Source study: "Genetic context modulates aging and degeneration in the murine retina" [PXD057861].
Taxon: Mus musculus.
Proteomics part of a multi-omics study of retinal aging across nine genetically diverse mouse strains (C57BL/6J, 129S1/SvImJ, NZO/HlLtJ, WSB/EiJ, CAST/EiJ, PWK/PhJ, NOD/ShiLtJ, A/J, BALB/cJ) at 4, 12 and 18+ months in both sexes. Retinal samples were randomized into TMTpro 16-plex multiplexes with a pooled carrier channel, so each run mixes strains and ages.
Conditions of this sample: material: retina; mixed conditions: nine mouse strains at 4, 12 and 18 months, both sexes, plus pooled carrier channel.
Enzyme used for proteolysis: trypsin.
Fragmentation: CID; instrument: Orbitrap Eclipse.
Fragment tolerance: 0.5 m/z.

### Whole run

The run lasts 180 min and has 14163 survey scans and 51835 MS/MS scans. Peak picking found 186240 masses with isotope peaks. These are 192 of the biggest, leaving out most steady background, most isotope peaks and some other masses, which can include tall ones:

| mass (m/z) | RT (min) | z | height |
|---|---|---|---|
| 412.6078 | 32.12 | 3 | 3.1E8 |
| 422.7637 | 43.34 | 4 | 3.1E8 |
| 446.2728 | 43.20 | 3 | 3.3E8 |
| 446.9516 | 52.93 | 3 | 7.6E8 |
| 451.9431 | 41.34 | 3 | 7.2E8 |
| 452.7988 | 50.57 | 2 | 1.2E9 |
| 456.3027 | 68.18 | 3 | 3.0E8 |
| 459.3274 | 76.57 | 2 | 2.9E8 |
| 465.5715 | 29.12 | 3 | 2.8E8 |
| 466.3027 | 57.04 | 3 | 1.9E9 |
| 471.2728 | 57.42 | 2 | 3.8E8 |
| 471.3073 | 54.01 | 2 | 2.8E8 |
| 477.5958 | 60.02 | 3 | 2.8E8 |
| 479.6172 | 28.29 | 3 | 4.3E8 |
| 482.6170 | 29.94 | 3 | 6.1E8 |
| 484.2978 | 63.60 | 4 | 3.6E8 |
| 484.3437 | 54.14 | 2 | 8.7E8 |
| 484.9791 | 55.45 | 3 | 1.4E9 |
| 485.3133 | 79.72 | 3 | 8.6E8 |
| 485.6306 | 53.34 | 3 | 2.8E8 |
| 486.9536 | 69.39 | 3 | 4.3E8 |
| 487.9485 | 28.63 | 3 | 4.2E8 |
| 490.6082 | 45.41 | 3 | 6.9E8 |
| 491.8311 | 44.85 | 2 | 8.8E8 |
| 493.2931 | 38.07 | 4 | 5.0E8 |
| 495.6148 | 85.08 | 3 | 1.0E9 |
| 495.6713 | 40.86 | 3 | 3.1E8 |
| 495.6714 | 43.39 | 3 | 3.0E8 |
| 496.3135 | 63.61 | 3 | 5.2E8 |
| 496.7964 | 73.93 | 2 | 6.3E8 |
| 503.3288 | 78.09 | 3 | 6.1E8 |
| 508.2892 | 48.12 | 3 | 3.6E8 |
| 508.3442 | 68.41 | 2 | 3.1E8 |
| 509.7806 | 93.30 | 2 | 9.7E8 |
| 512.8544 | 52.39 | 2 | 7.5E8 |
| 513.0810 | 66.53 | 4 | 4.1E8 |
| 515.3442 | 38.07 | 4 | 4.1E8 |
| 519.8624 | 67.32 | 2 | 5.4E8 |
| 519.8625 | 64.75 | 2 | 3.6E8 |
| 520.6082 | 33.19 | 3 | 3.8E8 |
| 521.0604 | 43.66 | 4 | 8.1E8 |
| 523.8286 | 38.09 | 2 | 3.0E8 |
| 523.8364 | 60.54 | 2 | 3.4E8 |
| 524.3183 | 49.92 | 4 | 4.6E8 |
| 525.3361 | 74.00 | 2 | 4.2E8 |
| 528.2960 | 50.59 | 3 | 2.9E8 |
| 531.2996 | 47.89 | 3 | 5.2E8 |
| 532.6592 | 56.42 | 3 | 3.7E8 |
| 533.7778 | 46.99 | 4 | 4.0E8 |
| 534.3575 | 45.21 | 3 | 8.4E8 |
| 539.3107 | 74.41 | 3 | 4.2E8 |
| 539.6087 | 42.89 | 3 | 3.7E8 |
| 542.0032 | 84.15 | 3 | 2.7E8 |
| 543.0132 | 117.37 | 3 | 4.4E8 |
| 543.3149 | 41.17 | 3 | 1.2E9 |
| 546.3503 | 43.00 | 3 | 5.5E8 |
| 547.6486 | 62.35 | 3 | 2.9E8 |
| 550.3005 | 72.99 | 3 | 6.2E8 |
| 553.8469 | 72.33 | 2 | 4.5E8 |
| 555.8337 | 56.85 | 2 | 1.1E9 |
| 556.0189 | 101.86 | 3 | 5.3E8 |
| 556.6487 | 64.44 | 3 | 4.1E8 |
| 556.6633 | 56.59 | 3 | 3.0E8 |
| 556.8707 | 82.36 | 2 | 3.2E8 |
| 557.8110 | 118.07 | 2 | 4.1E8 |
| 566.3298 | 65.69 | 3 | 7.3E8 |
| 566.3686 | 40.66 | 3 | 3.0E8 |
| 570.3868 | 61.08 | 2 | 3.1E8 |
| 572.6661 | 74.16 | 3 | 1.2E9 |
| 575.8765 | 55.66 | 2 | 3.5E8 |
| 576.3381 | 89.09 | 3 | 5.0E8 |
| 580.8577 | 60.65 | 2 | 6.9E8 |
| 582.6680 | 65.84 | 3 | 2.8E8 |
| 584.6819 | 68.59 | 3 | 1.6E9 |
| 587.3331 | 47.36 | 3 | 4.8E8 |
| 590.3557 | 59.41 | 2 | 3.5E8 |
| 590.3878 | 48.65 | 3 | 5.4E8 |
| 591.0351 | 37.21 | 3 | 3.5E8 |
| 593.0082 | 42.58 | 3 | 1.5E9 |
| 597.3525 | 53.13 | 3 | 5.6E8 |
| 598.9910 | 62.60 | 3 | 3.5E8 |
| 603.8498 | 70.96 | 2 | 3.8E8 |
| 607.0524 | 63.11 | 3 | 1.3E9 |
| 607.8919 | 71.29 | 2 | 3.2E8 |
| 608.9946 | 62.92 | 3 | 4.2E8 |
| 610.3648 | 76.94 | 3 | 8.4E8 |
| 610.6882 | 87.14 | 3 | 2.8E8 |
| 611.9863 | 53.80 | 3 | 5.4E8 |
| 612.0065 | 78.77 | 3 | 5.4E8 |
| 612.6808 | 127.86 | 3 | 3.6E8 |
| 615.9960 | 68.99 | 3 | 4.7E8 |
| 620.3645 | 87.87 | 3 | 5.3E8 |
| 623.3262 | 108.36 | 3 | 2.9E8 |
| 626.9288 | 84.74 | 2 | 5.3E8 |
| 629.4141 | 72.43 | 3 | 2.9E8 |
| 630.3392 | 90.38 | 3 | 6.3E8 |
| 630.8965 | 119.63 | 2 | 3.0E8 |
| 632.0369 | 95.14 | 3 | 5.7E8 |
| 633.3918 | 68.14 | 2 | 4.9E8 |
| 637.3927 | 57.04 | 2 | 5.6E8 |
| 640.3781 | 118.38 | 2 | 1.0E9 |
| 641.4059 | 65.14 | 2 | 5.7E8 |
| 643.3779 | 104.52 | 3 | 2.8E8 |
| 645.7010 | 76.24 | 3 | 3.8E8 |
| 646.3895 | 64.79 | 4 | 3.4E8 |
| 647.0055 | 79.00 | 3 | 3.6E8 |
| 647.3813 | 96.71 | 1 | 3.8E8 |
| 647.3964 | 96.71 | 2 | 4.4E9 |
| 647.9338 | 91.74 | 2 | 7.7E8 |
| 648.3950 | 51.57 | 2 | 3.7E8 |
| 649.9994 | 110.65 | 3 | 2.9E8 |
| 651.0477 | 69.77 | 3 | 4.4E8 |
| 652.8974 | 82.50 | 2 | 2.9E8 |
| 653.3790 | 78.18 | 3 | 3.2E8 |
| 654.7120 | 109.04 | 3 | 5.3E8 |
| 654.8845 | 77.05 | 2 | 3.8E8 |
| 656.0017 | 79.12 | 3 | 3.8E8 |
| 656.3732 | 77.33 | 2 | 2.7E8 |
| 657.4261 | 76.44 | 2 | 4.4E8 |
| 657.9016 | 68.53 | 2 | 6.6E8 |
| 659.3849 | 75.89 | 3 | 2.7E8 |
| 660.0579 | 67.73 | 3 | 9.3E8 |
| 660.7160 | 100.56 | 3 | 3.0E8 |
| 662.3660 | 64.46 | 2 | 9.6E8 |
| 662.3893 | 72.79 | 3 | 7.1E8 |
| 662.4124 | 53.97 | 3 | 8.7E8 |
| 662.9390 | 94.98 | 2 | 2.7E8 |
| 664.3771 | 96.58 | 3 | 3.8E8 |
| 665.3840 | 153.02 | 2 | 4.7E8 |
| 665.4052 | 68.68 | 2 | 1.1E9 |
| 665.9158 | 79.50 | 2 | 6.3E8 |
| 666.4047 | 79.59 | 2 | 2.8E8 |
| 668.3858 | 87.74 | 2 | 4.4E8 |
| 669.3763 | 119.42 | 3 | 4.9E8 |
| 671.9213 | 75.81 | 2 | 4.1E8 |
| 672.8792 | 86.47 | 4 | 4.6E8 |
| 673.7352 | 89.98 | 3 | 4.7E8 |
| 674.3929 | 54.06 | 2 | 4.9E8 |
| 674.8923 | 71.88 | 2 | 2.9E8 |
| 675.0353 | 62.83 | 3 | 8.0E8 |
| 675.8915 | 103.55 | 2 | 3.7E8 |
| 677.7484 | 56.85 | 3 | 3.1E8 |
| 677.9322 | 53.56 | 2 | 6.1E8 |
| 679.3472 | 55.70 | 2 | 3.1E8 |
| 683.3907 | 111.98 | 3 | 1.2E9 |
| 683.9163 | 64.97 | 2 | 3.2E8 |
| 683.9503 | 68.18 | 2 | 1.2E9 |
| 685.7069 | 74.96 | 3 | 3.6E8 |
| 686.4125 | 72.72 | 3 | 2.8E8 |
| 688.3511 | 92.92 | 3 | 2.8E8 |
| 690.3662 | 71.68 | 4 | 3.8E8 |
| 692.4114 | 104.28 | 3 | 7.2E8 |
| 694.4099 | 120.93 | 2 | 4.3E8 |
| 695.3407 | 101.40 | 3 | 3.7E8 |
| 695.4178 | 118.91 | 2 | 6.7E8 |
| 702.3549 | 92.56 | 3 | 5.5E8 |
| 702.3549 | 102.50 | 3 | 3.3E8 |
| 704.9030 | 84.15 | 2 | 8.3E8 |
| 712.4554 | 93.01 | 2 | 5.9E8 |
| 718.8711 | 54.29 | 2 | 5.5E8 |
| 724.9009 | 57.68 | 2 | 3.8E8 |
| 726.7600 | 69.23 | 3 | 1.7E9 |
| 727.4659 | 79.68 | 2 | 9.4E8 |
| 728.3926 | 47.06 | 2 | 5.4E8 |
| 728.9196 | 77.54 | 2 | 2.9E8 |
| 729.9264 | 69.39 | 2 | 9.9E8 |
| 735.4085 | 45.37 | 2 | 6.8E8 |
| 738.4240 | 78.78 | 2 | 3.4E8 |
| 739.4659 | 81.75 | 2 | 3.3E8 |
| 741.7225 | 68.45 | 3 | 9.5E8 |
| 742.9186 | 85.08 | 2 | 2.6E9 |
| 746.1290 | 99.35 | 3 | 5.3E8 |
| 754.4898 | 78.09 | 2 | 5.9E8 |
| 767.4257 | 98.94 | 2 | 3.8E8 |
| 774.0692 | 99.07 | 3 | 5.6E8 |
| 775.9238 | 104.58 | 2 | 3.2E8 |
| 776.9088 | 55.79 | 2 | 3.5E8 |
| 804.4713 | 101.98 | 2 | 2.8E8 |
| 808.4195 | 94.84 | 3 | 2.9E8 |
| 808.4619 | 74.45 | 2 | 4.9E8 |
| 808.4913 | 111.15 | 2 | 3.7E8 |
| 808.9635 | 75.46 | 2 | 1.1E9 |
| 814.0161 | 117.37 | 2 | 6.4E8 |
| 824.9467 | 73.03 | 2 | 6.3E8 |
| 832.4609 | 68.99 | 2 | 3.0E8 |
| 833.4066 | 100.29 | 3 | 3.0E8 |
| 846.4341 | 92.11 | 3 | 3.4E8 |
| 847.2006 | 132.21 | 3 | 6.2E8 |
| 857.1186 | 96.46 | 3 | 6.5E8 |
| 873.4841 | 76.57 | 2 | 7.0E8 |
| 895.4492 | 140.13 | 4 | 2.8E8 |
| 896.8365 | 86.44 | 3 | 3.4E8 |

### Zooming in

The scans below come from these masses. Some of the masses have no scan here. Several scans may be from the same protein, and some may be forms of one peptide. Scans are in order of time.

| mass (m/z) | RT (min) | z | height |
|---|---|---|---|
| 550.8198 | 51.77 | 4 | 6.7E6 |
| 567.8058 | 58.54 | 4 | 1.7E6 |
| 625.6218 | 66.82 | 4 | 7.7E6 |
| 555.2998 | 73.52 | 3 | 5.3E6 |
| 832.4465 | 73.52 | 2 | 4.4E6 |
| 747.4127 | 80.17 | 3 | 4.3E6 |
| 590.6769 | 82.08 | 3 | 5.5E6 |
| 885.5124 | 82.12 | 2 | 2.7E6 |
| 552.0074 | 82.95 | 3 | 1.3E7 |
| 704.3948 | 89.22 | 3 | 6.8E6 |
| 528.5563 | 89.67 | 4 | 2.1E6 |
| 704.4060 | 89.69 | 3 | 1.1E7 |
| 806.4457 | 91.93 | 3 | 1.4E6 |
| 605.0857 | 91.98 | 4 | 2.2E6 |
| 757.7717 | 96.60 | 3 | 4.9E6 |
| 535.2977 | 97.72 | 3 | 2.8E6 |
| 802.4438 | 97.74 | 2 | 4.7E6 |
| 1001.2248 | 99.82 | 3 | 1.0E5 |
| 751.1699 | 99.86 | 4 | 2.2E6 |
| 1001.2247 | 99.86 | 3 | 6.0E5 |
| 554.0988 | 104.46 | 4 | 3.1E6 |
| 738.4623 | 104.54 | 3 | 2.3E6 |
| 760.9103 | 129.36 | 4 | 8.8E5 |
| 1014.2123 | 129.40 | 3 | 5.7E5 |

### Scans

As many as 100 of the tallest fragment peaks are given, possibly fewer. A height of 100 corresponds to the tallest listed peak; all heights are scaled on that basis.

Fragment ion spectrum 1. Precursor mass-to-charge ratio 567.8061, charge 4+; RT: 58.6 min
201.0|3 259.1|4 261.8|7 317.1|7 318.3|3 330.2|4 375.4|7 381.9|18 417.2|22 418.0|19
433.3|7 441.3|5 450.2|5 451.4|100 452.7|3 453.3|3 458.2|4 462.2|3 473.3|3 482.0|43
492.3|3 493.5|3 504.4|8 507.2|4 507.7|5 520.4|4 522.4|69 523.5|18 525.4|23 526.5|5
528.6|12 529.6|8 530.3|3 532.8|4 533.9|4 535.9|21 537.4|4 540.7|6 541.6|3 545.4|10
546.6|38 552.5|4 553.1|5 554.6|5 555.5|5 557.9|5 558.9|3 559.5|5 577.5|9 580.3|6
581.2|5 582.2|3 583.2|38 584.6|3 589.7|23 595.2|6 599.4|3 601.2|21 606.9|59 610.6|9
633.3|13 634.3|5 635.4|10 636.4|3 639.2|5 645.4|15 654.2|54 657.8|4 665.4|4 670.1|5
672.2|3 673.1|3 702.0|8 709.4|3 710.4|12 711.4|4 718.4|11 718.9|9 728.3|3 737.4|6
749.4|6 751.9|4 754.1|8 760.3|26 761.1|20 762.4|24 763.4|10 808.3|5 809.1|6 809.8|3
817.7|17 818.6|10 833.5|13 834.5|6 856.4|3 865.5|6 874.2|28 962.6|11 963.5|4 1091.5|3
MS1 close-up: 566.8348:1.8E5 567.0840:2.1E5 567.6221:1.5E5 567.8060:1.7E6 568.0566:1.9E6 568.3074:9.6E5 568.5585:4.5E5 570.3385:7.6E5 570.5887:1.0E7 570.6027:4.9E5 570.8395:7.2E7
Interpretation: [TMTpro]-QAEEAEEQSNVNLAK[TMTpro] (firm, 99%)
Source protein: Myosin-4 (Myh4, Q5SX39) (or a close relative)
Annotated peaks: 451.4 = y1 +K[TMTpro]; 522.4 = y2 +A; 635.4 = y3 +L; 749.4 = y4 +N; 525.4 = y7++ +SNV; 589.7 = y8++ +Q; 718.4 = y10++ +EE; 754.1 = y11++ +A; 633.3 = b3 +[TMTpro]-QAE; 762.4 = b4 +E; 381.9 = b4++; 833.5 = b5 +A; 1091.5 = b7 +EE; 546.6 = b7++; 610.6 = b8++ +Q; 760.3 = b11++ +SNV; 817.7 = b12++ +N; 702.0 = b10-H2O++; 482.0 = y6++ or b6++; 654.2 = y9++ or b9++; 874.2 = b13++ or y13-H2O++; 962.6 = b6 or y6; 523.5 = y2 isotope; 634.3 = b3 isotope; 636.4 = y3 isotope; 763.4 = b4 isotope; 834.5 = b5 isotope

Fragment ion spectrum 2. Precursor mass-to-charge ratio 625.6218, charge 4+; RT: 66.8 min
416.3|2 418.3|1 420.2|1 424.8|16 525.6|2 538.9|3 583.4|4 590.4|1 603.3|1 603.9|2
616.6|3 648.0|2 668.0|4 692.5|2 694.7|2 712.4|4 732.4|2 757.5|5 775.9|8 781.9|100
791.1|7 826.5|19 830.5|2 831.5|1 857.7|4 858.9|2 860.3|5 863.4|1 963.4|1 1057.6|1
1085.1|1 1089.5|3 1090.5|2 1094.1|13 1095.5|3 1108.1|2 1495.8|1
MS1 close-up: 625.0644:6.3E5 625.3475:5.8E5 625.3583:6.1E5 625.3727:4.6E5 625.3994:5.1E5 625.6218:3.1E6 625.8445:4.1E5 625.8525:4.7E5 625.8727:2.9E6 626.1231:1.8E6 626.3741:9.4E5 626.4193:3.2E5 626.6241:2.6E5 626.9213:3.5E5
Interpretation: [TMTpro]-IAEK[TMTpro]DEEIDQLK[TMTpro]R (firm, 99%)
Source protein: Myosin-4 (Myh4, Q5SX39) (or a close relative)
Annotated peaks: 424.8 = y4++; 538.9 = y6++ +ID; 668.0 = y8++ +EE; 694.7 = y12+++; 418.3 = b1 +[TMTpro]-I; 583.4 = b5++; 648.0 = b6++ +E; 712.4 = b7++ +E; 826.5 = b9++ +ID; 775.9 = b12+++ +QLK[TMTpro]; 830.5 = y4-H2O; 831.5 = y4-H2O isotope

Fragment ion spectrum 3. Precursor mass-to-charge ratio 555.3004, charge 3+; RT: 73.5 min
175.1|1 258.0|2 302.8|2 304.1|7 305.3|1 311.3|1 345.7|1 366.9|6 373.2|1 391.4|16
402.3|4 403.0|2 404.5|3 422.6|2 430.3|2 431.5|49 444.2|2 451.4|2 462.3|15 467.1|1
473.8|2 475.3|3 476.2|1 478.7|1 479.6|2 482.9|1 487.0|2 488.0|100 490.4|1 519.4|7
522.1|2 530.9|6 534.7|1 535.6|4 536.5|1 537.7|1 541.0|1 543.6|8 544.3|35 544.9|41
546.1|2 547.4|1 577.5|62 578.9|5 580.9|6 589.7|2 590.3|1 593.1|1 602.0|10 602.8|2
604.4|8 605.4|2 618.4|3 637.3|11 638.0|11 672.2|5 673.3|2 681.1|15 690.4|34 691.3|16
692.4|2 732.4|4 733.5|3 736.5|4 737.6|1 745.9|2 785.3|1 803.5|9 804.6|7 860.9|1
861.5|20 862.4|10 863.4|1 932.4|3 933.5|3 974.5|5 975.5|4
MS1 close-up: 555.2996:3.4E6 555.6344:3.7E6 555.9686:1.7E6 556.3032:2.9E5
Interpretation: [TMTpro]-VAEQELLDASER (firm, 99%)
Source protein: Myosin-4 (Myh4, Q5SX39)
Annotated peaks: 304.1 = y2 +ER; 391.4 = y3 +S; 462.3 = y4 +A; 690.4 = y6 +LD; 803.5 = y7 +L; 402.3 = y7++; 932.4 = y8 +E; 530.9 = y9++ +Q; 475.3 = b2 +[TMTpro]-VA; 604.4 = b3 +E; 732.4 = b4 +Q; 861.5 = b5 +E; 431.5 = b5++; 974.5 = b6 +L; 488.0 = b6++; 544.3 = b7++ +L; 602.0 = b8++ +D; 637.3 = b9++ +A; 681.1 = b10++ +S; 736.5 = b11-H2O++; 476.2 = b2 isotope; 605.4 = b3 isotope; 691.3 = y6 isotope; 862.4 = b5 isotope

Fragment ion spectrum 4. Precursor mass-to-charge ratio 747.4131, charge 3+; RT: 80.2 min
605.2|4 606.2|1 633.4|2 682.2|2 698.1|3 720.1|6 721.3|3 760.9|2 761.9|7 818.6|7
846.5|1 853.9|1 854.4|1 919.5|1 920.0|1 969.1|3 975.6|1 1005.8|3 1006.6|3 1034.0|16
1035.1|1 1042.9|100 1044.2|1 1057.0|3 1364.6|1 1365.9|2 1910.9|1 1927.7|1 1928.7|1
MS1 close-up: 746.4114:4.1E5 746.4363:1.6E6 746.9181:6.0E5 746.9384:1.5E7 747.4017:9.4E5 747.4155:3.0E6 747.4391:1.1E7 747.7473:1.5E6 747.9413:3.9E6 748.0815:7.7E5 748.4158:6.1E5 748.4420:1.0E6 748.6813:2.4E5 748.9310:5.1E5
Interpretation: [TMTpro]-GQDDLK[TMTpro]EQLAMVER (firm, 99%)
Source protein: Myosin-4 (Myh4, Q5SX39)
Annotated peaks: 846.5 = y7; 760.9 = y10++ +LK[TMTpro]E; 720.1 = b4; 698.1 = b7++ +LK[TMTpro]E; 761.9 = b8++ +Q; 969.1 = b12++; 1034.0 = b13++ +E; 721.3 = b4 isotope

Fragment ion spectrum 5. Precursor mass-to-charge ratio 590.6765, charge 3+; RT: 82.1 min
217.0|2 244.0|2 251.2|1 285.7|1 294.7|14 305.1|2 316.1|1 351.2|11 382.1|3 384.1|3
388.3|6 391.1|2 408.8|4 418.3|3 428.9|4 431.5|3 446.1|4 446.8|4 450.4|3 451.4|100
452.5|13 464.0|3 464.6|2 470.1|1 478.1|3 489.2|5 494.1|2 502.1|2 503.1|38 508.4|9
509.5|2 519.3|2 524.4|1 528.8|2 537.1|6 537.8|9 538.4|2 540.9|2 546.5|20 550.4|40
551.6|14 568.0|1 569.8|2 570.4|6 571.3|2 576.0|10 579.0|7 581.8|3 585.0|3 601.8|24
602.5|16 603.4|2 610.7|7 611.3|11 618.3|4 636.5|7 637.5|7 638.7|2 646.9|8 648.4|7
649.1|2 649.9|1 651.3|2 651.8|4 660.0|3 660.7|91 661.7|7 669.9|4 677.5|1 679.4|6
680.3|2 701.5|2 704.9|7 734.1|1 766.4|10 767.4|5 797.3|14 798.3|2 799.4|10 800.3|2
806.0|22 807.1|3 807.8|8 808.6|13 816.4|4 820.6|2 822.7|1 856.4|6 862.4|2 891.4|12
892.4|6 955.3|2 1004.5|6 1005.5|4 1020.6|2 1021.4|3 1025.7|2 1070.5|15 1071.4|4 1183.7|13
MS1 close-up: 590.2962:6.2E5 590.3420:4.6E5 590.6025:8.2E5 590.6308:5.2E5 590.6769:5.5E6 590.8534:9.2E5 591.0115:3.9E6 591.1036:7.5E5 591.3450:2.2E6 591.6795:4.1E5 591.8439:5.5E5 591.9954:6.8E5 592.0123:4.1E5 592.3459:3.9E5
Interpretation: [TMTpro]-TLEDQLSEVK[TMTpro] (firm, 99%)
Source protein: Myosin-4 (Myh4, Q5SX39)
Annotated peaks: 451.4 = y1 +K[TMTpro]; 550.4 = y2 +V; 679.4 = y3 +E; 766.4 = y4 +S; 519.3 = b2 +[TMTpro]-TL; 648.4 = b3 +E; 891.4 = b5 +DQ; 1004.5 = b6 +L; 503.1 = b6++; 546.5 = b7++ +S; 611.3 = b8++ +E; 660.7 = b9++ +V; 601.8 = b8-H2O++; 537.8 = b7-H2O++ or b7-NH3++; 452.5 = y1 isotope; 551.6 = y2 isotope; 680.3 = y3 isotope; 767.4 = y4 isotope; 892.4 = b5 isotope; 1005.5 = b6 isotope

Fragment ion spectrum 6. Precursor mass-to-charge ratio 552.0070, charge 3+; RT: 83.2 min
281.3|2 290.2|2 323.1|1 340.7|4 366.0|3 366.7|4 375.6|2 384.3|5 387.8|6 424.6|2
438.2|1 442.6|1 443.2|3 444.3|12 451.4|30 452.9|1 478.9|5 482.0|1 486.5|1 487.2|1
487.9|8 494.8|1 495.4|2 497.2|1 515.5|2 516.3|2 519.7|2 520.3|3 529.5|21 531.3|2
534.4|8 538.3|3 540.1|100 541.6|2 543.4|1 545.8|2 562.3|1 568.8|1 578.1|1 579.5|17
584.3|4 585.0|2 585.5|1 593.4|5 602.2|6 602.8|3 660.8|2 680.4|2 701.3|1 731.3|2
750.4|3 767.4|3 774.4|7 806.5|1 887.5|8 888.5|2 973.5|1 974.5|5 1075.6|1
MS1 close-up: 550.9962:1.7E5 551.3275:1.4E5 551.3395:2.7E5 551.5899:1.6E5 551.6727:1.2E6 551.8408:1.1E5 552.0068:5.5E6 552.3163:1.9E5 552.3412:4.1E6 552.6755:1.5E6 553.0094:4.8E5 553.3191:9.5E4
Interpretation: [TMTpro]-LINELSTQK[TMTpro] (firm, 99%)
Source protein: Myosin-4 (Myh4, Q5SX39)
Annotated peaks: 451.4 = y1 +K[TMTpro]; 579.5 = y2 +Q; 290.2 = y2++; 340.7 = y3++ +T; 767.4 = y4 +S; 384.3 = y4++; 531.3 = b2 +[TMTpro]-LI; 774.4 = b4 +NE; 387.8 = b4++; 887.5 = b5 +L; 444.3 = b5++; 974.5 = b6 +S; 487.9 = b6++; 1075.6 = b7 +T; 538.3 = b7++; 478.9 = b6-H2O++; 529.5 = b7-H2O++; 593.4 = b8-H2O++; 888.5 = b5 isotope

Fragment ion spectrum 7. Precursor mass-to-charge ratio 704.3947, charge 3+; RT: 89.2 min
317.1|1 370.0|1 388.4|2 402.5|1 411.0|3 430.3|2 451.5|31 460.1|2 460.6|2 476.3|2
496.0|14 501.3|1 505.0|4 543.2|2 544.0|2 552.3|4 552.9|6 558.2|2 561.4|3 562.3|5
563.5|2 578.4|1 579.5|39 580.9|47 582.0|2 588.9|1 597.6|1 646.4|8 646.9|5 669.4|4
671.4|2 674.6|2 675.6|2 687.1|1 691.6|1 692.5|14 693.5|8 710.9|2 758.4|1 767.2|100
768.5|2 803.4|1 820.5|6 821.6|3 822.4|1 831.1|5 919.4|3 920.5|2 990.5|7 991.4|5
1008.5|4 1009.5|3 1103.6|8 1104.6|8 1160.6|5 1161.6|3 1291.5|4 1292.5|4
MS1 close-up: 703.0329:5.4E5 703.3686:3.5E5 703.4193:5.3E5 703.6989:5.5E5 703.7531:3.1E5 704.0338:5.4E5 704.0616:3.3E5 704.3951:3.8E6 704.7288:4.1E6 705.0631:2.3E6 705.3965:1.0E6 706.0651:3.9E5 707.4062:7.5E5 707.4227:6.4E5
Interpretation: [TMTpro]-IEDEQALGMQLQK[TMTpro] (firm, 99%)
Source protein: Myosin-4 (Myh4, Q5SX39) (or a close relative)
Annotated peaks: 451.5 = y1 +K[TMTpro]; 579.5 = y2 +Q; 692.5 = y3 +L; 820.5 = y4 +Q; 411.0 = y4++; 476.3 = y5++ +M; 1008.5 = y6 +G; 505.0 = y6++; 919.4 = b5; 990.5 = b6 +A; 496.0 = b6++; 1103.6 = b7 +L; 1160.6 = b8 +G; 580.9 = b8++; 1291.5 = b9 +M; 646.4 = b9++; 767.2 = b11++ +QL; 831.1 = b12++ +Q; 562.3 = y2-NH3; 1104.6 = y7-NH3; 563.5 = y2-NH3 isotope; 693.5 = y3 isotope; 821.6 = y4 isotope; 920.5 = b5 isotope; 991.4 = b6 isotope; 1009.5 = y6 isotope; 1161.6 = b8 isotope; 1292.5 = b9 isotope

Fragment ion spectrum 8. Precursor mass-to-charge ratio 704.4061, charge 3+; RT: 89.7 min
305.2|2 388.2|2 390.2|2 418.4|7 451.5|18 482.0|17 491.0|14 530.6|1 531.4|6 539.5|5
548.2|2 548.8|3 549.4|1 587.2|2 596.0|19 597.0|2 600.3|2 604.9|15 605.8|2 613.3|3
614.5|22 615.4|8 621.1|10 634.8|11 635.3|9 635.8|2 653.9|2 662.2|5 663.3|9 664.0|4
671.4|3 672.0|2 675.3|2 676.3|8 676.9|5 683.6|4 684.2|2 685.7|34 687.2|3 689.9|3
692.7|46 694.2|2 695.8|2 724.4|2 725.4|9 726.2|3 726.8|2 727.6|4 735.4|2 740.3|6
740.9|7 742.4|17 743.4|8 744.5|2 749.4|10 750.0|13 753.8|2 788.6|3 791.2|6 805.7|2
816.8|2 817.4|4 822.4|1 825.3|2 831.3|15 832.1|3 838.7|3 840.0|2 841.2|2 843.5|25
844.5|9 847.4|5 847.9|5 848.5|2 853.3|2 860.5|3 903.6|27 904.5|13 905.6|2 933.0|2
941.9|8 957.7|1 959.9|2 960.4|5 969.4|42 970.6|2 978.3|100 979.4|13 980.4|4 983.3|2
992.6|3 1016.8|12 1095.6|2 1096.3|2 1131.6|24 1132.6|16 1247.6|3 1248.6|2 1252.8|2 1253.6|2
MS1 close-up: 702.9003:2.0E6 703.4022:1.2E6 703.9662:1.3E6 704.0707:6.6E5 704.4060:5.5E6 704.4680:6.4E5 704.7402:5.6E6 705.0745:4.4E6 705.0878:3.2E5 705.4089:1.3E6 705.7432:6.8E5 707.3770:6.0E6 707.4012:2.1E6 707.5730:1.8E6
Interpretation: [TMTpro]-LLGSIDIDHTQYK[TMTpro] (firm, 99%)
Source protein: Myosin-4 (Myh4, Q5SX39) (or a close relative)
Annotated peaks: 451.5 = y1 +K[TMTpro]; 614.5 = y2 +Y; 742.4 = y3 +Q; 843.5 = y4 +T; 491.0 = y5++ +H; 548.2 = y6++ +D; 604.9 = y7++ +I; 791.2 = y11++; 847.4 = y12++ +L; 418.4 = b1 +[TMTpro]-L; 531.4 = b2 +L; 788.6 = b5 +GSI; 903.6 = b6 +D; 1131.6 = b8 +ID; 634.8 = b9++ +H; 685.7 = b10++ +T; 749.4 = b11++ +Q; 831.3 = b12++ +Y; 724.4 = y3-H2O; 725.4 = y3-NH3; 596.0 = y7-H2O++; 676.3 = b10-H2O++; 615.4 = y2 isotope; 743.4 = y3 isotope; 844.5 = y4 isotope; 904.5 = b6 isotope; 1132.6 = b8 isotope

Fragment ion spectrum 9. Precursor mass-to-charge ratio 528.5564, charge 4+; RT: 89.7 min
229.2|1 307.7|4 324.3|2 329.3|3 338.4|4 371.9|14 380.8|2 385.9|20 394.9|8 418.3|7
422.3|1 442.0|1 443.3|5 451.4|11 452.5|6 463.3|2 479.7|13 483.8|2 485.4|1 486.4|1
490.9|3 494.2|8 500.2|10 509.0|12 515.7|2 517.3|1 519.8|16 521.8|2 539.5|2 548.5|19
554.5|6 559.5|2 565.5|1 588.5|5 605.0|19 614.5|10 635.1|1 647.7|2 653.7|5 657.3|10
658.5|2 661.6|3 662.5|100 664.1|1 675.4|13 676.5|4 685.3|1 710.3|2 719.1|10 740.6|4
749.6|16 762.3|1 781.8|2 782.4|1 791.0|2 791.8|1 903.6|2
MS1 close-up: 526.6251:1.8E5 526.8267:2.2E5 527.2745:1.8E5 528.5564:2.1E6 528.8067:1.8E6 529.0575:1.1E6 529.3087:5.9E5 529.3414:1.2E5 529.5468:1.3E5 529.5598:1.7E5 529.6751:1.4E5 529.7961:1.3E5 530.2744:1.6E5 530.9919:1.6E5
Same neutral mass as scan 8, at another charge and at about the same time. Shared peaks include that scan's b6, b11++, y1, y2, y5++, y6++, y7++ and y11++.
Interpretation: [TMTpro]-LLGSIDIDHTQYK[TMTpro] (firm, 99%)
Source protein: Myosin-4 (Myh4, Q5SX39) (or a close relative)
Annotated peaks: 451.4 = y1 +K[TMTpro]; 614.5 = y2 +Y; 307.7 = y2++; 371.9 = y3++ +Q; 490.9 = y5++ +HT; 548.5 = y6++ +D; 605.0 = y7++ +I; 662.5 = y8++ +D; 719.1 = y9++ +I; 479.7 = y9+++; 791.0 = y11++ +GS; 418.3 = b1 +[TMTpro]-L; 588.5 = b3 +LG; 675.4 = b4 +S; 394.9 = b5++ +I; 903.6 = b6 +D; 749.6 = b11++; 539.5 = y6-H2O++; 443.3 = b6-H2O++; 500.2 = b7-H2O++; 740.6 = b11-H2O++; 509.0 = b7++ or y10+++

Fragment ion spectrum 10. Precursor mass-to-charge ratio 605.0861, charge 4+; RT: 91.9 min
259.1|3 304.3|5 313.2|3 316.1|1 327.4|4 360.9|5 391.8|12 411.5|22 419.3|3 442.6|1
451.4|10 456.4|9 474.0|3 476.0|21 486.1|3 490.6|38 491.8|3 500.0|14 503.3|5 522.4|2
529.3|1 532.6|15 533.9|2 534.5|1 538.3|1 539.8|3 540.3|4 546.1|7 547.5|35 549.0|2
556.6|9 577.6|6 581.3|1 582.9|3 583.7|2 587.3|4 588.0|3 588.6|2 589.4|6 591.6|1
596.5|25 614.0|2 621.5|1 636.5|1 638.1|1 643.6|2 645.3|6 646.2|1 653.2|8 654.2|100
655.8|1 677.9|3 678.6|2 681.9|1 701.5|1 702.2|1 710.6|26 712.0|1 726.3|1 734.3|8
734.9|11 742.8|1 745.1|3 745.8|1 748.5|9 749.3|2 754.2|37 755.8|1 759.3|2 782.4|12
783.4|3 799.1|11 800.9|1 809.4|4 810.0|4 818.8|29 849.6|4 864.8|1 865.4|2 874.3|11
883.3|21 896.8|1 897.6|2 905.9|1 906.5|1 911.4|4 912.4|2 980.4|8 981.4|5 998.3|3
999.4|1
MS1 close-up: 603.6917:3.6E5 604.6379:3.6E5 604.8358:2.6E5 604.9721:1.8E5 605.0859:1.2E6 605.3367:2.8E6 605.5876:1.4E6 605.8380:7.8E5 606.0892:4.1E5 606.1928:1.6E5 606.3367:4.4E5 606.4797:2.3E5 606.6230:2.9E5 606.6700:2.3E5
Interpretation: [TMTpro]-NAYEESLDQLETLK[TMTpro]R (firm, 99%)
Source protein: Myosin-4 (Myh4, Q5SX39) (or a close relative)
Annotated peaks: 411.5 = y4++; 476.0 = y5++ +E; 532.6 = y6++ +L; 596.5 = y7++ +Q; 654.2 = y8++ +D; 710.6 = y9++ +L; 754.2 = y10++ +S; 818.8 = y11++ +E; 883.3 = y12++ +E; 419.3 = b1 +[TMTpro]-N; 653.2 = b3 +AY; 782.4 = b4 +E; 911.4 = b5 +E; 456.4 = b5++; 500.0 = b6++ +S; 556.6 = b7++ +L; 614.0 = b8++ +D; 677.9 = b9++ +Q; 734.3 = b10++ +L; 799.1 = b11++ +E; 849.6 = b12++ +T; 980.4 = b6-H2O; 547.5 = b7-H2O++; 783.4 = b4 isotope; 912.4 = b5 isotope

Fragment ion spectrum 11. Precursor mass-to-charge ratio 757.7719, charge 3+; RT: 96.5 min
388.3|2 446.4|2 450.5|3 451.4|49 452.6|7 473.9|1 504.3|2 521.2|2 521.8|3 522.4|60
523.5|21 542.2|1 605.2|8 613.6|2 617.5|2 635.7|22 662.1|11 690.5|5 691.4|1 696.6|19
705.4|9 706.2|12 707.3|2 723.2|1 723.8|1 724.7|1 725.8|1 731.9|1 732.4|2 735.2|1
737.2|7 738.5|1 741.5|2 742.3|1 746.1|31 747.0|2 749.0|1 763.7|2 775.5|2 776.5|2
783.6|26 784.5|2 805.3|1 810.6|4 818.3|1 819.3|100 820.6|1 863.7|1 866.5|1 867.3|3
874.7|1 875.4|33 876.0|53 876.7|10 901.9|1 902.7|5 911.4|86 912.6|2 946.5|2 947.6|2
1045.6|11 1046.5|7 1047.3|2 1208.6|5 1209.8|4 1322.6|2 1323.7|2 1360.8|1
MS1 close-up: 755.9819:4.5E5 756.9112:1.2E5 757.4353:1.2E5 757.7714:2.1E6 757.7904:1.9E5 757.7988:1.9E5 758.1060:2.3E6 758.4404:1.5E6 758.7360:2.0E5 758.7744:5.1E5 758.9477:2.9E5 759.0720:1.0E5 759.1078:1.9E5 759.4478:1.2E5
Interpretation: [TMTpro]-GQTVQQVYNSVGALAK[TMTpro] (firm, 99%)
Source protein: Myosin-4 (Myh4, Q5SX39) (or a close relative)
Annotated peaks: 451.4 = y1 +K[TMTpro]; 522.4 = y2 +A; 635.7 = y3 +L; 763.7 = y5 +GA; 690.5 = b4; 946.5 = b6 +QQ; 1045.6 = b7 +V; 1208.6 = b8 +Y; 1322.6 = b9 +N; 662.1 = b9++; 705.4 = b10++ +S; 783.6 = b12++ +VG; 819.3 = b13++ +A; 875.4 = b14++ +L; 911.4 = b15++ +A; 504.3 = y2-H2O; 696.6 = b10-H2O++; 746.1 = b11-H2O++; 523.5 = y2 isotope; 691.4 = b4 isotope; 1046.5 = b7 isotope; 1209.8 = b8 isotope; 1323.7 = b9 isotope

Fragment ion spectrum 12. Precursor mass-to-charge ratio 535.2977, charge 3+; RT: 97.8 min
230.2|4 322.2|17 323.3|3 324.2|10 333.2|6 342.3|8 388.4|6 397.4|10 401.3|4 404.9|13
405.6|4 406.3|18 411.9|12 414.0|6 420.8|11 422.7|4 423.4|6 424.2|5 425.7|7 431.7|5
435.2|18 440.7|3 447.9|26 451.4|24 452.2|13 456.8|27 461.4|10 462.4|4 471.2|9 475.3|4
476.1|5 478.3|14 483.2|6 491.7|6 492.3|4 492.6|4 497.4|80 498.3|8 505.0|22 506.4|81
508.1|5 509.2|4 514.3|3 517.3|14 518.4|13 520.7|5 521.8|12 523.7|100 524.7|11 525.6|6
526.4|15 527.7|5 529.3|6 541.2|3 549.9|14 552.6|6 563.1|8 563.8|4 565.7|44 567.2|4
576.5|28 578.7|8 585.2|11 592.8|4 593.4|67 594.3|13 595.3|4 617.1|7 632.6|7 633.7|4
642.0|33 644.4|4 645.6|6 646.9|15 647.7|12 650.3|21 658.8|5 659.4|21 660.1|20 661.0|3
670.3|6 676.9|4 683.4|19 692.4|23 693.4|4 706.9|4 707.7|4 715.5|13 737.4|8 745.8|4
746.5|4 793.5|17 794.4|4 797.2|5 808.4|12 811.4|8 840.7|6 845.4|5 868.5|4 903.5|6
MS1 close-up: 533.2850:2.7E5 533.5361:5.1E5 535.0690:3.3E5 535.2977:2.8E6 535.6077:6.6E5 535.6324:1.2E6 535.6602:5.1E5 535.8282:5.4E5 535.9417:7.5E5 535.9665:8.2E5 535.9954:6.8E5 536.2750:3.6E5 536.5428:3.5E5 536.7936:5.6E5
Interpretation: [TMTpro]-GSSFQTVSALFR (firm, 99%)
Source protein: Myosin-4 (Myh4, Q5SX39) (or a close relative)
Annotated peaks: 322.2 = y2 +FR; 435.2 = y3 +L; 593.4 = y5 +SA; 692.4 = y6 +V; 793.5 = y7 +T; 397.4 = y7++; 461.4 = y8++ +Q; 683.4 = b4; 811.4 = b5 +Q; 456.8 = b6++ +T; 549.9 = b8++ +VS; 642.0 = b10++ +AL; 715.5 = b11++ +F; 447.9 = b6-H2O++; 497.4 = b7-H2O++; 506.4 = y4 or b7++; 594.3 = y5 isotope; 693.4 = y6 isotope

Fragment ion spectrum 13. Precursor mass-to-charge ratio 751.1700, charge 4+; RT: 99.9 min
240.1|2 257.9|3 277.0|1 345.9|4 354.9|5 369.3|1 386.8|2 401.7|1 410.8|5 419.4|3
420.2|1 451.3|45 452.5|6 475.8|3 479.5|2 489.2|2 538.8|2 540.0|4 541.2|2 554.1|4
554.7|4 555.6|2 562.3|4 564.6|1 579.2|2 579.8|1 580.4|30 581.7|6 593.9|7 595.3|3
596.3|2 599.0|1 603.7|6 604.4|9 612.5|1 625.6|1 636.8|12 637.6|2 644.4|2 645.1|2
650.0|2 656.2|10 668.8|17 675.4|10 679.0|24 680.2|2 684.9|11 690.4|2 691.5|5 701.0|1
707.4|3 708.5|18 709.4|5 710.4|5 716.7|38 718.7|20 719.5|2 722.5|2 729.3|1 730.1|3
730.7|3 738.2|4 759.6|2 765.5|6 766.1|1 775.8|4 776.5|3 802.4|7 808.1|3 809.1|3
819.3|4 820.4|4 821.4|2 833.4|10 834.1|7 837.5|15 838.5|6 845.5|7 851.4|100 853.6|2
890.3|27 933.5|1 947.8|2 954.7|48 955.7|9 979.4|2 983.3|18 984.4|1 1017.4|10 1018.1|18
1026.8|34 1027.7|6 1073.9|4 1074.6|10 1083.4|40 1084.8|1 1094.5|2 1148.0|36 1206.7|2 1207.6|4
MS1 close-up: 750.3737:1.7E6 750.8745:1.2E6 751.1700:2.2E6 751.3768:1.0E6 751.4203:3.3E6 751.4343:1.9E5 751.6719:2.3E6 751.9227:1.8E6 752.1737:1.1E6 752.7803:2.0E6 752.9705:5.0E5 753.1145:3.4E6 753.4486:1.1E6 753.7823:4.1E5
Interpretation: [TMTpro]-TK[TMTpro]LEQQVDDLEGSLEQEK[TMTpro] (firm, 99%)
Source protein: Myosin-4 (Myh4, Q5SX39) (or a close relative)
Annotated peaks: 451.3 = y1 +K[TMTpro]; 580.4 = y2 +E; 708.5 = y3 +Q; 837.5 = y4 +E; 718.7 = b7++; 890.3 = b10++ +DDL; 954.7 = b11++ +E; 983.3 = b12++ +G; 1026.8 = b13++ +S; 1083.4 = b14++ +L; 1148.0 = b15++ +E; 562.3 = y2-H2O; 691.5 = y3-NH3; 668.8 = y9++ or b6++; 833.4 = y12++ or b9++; 709.4 = y3 isotope

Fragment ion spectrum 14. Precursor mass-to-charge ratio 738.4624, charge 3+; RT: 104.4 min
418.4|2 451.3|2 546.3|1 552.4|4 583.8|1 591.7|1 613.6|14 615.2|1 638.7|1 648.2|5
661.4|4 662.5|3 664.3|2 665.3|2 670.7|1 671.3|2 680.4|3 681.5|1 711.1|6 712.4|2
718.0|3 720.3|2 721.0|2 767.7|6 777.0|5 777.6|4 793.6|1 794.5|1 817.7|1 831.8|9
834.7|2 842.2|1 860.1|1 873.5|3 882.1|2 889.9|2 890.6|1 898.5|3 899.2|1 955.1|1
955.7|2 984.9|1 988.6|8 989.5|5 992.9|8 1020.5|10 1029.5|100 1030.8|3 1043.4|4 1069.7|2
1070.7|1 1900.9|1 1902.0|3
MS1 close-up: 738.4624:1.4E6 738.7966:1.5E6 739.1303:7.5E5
Interpretation: [TMTpro]-LQDLVDK[TMTpro]LQTK[TMTpro] (firm, 99%)
Source protein: Myosin-4 (Myh4, Q5SX39)
Annotated peaks: 451.3 = y1 +K[TMTpro]; 552.4 = y2 +T; 680.4 = y3 +Q; 613.6 = y5++ +K[TMTpro]L; 777.0 = y8++ +LVD; 834.7 = y9++ +D; 898.5 = y10++ +Q; 418.4 = b1 +[TMTpro]-L; 661.4 = b3 +QD; 873.5 = b5 +LV; 988.6 = b6 +D; 711.1 = b7++ +K[TMTpro]; 767.7 = b8++ +L; 831.8 = b9++ +Q; 681.5 = y3 isotope; 989.5 = b6 isotope

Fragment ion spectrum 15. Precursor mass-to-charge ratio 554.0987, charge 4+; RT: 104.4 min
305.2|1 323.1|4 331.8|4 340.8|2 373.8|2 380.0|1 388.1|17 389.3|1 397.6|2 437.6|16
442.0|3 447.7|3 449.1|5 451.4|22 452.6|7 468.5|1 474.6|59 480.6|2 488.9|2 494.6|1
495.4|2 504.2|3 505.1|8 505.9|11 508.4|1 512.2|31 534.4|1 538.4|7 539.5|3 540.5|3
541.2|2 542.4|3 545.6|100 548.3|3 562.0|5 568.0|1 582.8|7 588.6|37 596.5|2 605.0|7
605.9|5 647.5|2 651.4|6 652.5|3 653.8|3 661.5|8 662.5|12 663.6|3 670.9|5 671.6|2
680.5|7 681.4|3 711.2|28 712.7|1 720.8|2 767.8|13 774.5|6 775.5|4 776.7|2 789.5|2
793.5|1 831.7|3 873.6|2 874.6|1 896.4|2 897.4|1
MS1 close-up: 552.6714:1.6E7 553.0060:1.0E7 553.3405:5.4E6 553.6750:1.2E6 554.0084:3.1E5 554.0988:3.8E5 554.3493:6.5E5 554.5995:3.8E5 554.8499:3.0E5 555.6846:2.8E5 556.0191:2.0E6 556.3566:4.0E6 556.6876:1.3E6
The same neutral mass as scan 14, in a different charge state and at about the same time. Shared peaks include that scan's b3, b7++, b8++, b9++, y1 and y3.
Interpretation: [TMTpro]-LQDLVDK[TMTpro]LQTK[TMTpro] (firm, 99%)
Source protein: Myosin-4 (Myh4, Q5SX39)
Annotated peaks: 451.4 = y1 +K[TMTpro]; 680.5 = y3 +QT; 661.5 = b3 +[TMTpro]-LQD; 774.5 = b4 +L; 437.6 = b5++ +V; 711.2 = b7++ +DK[TMTpro]; 767.8 = b8++ +L; 831.7 = b9++ +Q; 662.5 = y3-H2O or y6-NH3++; 452.6 = y1 isotope; 681.4 = y3 isotope

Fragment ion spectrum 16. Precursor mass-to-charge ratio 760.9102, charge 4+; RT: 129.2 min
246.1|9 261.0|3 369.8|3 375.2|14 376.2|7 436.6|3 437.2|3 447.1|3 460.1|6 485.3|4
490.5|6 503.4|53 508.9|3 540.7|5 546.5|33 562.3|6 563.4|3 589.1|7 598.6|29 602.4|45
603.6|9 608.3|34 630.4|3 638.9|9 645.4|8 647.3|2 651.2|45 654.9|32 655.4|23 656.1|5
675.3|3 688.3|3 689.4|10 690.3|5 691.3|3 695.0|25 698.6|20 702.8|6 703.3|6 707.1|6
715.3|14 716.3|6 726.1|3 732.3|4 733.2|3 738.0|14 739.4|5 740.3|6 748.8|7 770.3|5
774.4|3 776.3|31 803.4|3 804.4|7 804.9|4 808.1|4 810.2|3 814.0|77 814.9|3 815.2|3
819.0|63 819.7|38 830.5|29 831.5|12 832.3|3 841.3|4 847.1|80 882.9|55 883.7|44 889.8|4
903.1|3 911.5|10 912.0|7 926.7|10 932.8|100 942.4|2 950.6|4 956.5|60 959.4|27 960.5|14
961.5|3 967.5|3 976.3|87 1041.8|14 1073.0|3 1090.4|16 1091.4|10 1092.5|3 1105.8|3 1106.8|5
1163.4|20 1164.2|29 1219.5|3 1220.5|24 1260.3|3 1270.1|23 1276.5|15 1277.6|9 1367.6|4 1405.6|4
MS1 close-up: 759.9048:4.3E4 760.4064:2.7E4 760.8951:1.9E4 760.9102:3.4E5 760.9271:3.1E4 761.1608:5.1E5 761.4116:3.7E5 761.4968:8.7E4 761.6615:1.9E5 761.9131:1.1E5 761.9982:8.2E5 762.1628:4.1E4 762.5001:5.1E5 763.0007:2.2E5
Interpretation: [TMTpro]-K[TMTpro]LETDISQIQGEMEDIVQEAR (firm, 99%)
Source protein: Myosin-4 (Myh4, Q5SX39) (or a close relative)
Annotated peaks: 246.1 = y2 +AR; 375.2 = y3 +E; 503.4 = y4 +Q; 602.4 = y5 +V; 715.3 = y6 +I; 830.5 = y7 +D; 959.4 = y8 +E; 1090.4 = y9 +M; 1276.5 = y11 +GE; 638.9 = y11++; 598.6 = b5++; 654.9 = b6++ +I; 698.6 = b7++ +S; 819.0 = b9++ +QI; 882.9 = b10++ +Q; 911.5 = b11++ +G; 976.3 = b12++ +E; 1041.8 = b13++ +M; 1220.5 = b16++ +EDI; 1270.1 = b17++ +V; 485.3 = y4-H2O; 603.6 = y5 isotope; 716.3 = y6 isotope; 831.5 = y7 isotope; 960.5 = y8 isotope; 1091.4 = y9 isotope; 1277.6 = y11 isotope

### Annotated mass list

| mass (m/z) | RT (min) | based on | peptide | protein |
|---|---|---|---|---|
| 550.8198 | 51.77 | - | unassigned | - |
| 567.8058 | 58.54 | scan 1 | [TMTpro]-QAEEAEEQSNVNLAK[TMTpro] | Myh4 (or a close relative) |
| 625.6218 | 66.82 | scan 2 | [TMTpro]-IAEK[TMTpro]DEEIDQLK[TMTpro]R | Myh4 (or a close relative) |
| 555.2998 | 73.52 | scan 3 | [TMTpro]-VAEQELLDASER | Myh4 |
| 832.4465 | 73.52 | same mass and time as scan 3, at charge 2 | [TMTpro]-VAEQELLDASER | Myh4 |
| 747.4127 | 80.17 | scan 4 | [TMTpro]-GQDDLK[TMTpro]EQLAMVER | Myh4 |
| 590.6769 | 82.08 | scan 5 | [TMTpro]-TLEDQLSEVK[TMTpro] | Myh4 |
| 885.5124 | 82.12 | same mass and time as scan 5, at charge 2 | [TMTpro]-TLEDQLSEVK[TMTpro] | Myh4 |
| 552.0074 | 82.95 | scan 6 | [TMTpro]-LINELSTQK[TMTpro] | Myh4 |
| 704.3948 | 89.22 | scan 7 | [TMTpro]-IEDEQALGMQLQK[TMTpro] | Myh4 (or a close relative) |
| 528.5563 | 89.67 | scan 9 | [TMTpro]-LLGSIDIDHTQYK[TMTpro] | Myh4 (or a close relative) |
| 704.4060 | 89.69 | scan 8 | [TMTpro]-LLGSIDIDHTQYK[TMTpro] | Myh4 (or a close relative) |
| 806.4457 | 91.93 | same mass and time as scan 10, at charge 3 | [TMTpro]-NAYEESLDQLETLK[TMTpro]R | Myh4 (or a close relative) |
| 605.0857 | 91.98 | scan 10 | [TMTpro]-NAYEESLDQLETLK[TMTpro]R | Myh4 (or a close relative) |
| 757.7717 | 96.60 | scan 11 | [TMTpro]-GQTVQQVYNSVGALAK[TMTpro] | Myh4 (or a close relative) |
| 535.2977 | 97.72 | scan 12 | [TMTpro]-GSSFQTVSALFR | Myh4 (or a close relative) |
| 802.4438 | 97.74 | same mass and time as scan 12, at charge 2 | [TMTpro]-GSSFQTVSALFR | Myh4 (or a close relative) |
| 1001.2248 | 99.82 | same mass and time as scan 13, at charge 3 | [TMTpro]-TK[TMTpro]LEQQVDDLEGSLEQEK[TMTpro] | Myh4 (or a close relative) |
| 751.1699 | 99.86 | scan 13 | [TMTpro]-TK[TMTpro]LEQQVDDLEGSLEQEK[TMTpro] | Myh4 (or a close relative) |
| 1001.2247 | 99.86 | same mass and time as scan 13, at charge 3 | [TMTpro]-TK[TMTpro]LEQQVDDLEGSLEQEK[TMTpro] | Myh4 (or a close relative) |
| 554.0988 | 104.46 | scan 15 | [TMTpro]-LQDLVDK[TMTpro]LQTK[TMTpro] | Myh4 |
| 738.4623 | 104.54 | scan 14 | [TMTpro]-LQDLVDK[TMTpro]LQTK[TMTpro] | Myh4 |
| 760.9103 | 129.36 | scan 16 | [TMTpro]-K[TMTpro]LETDISQIQGEMEDIVQEAR | Myh4 (or a close relative) |
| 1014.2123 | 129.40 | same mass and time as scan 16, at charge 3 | [TMTpro]-K[TMTpro]LETDISQIQGEMEDIVQEAR | Myh4 (or a close relative) |

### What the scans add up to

- Scans 1, 2, 3, 4, 5, 6, 7, 8, 9, 10, 11, 12, 13, 14, 15 and 16: 14 peptides of Myosin-4 (Myh4, Q5SX39). These scans cover residues 417-432, 645-656, 749-761, 1029-1046, 1098-1110, 1255-1264, 1273-1281, 1490-1504, 1580-1592, 1667-1680, 1705-1716, 1733-1753, 1868-1878 and 1885-1899 of its 1939 residues. 9 of the peptides could also come from a close relative.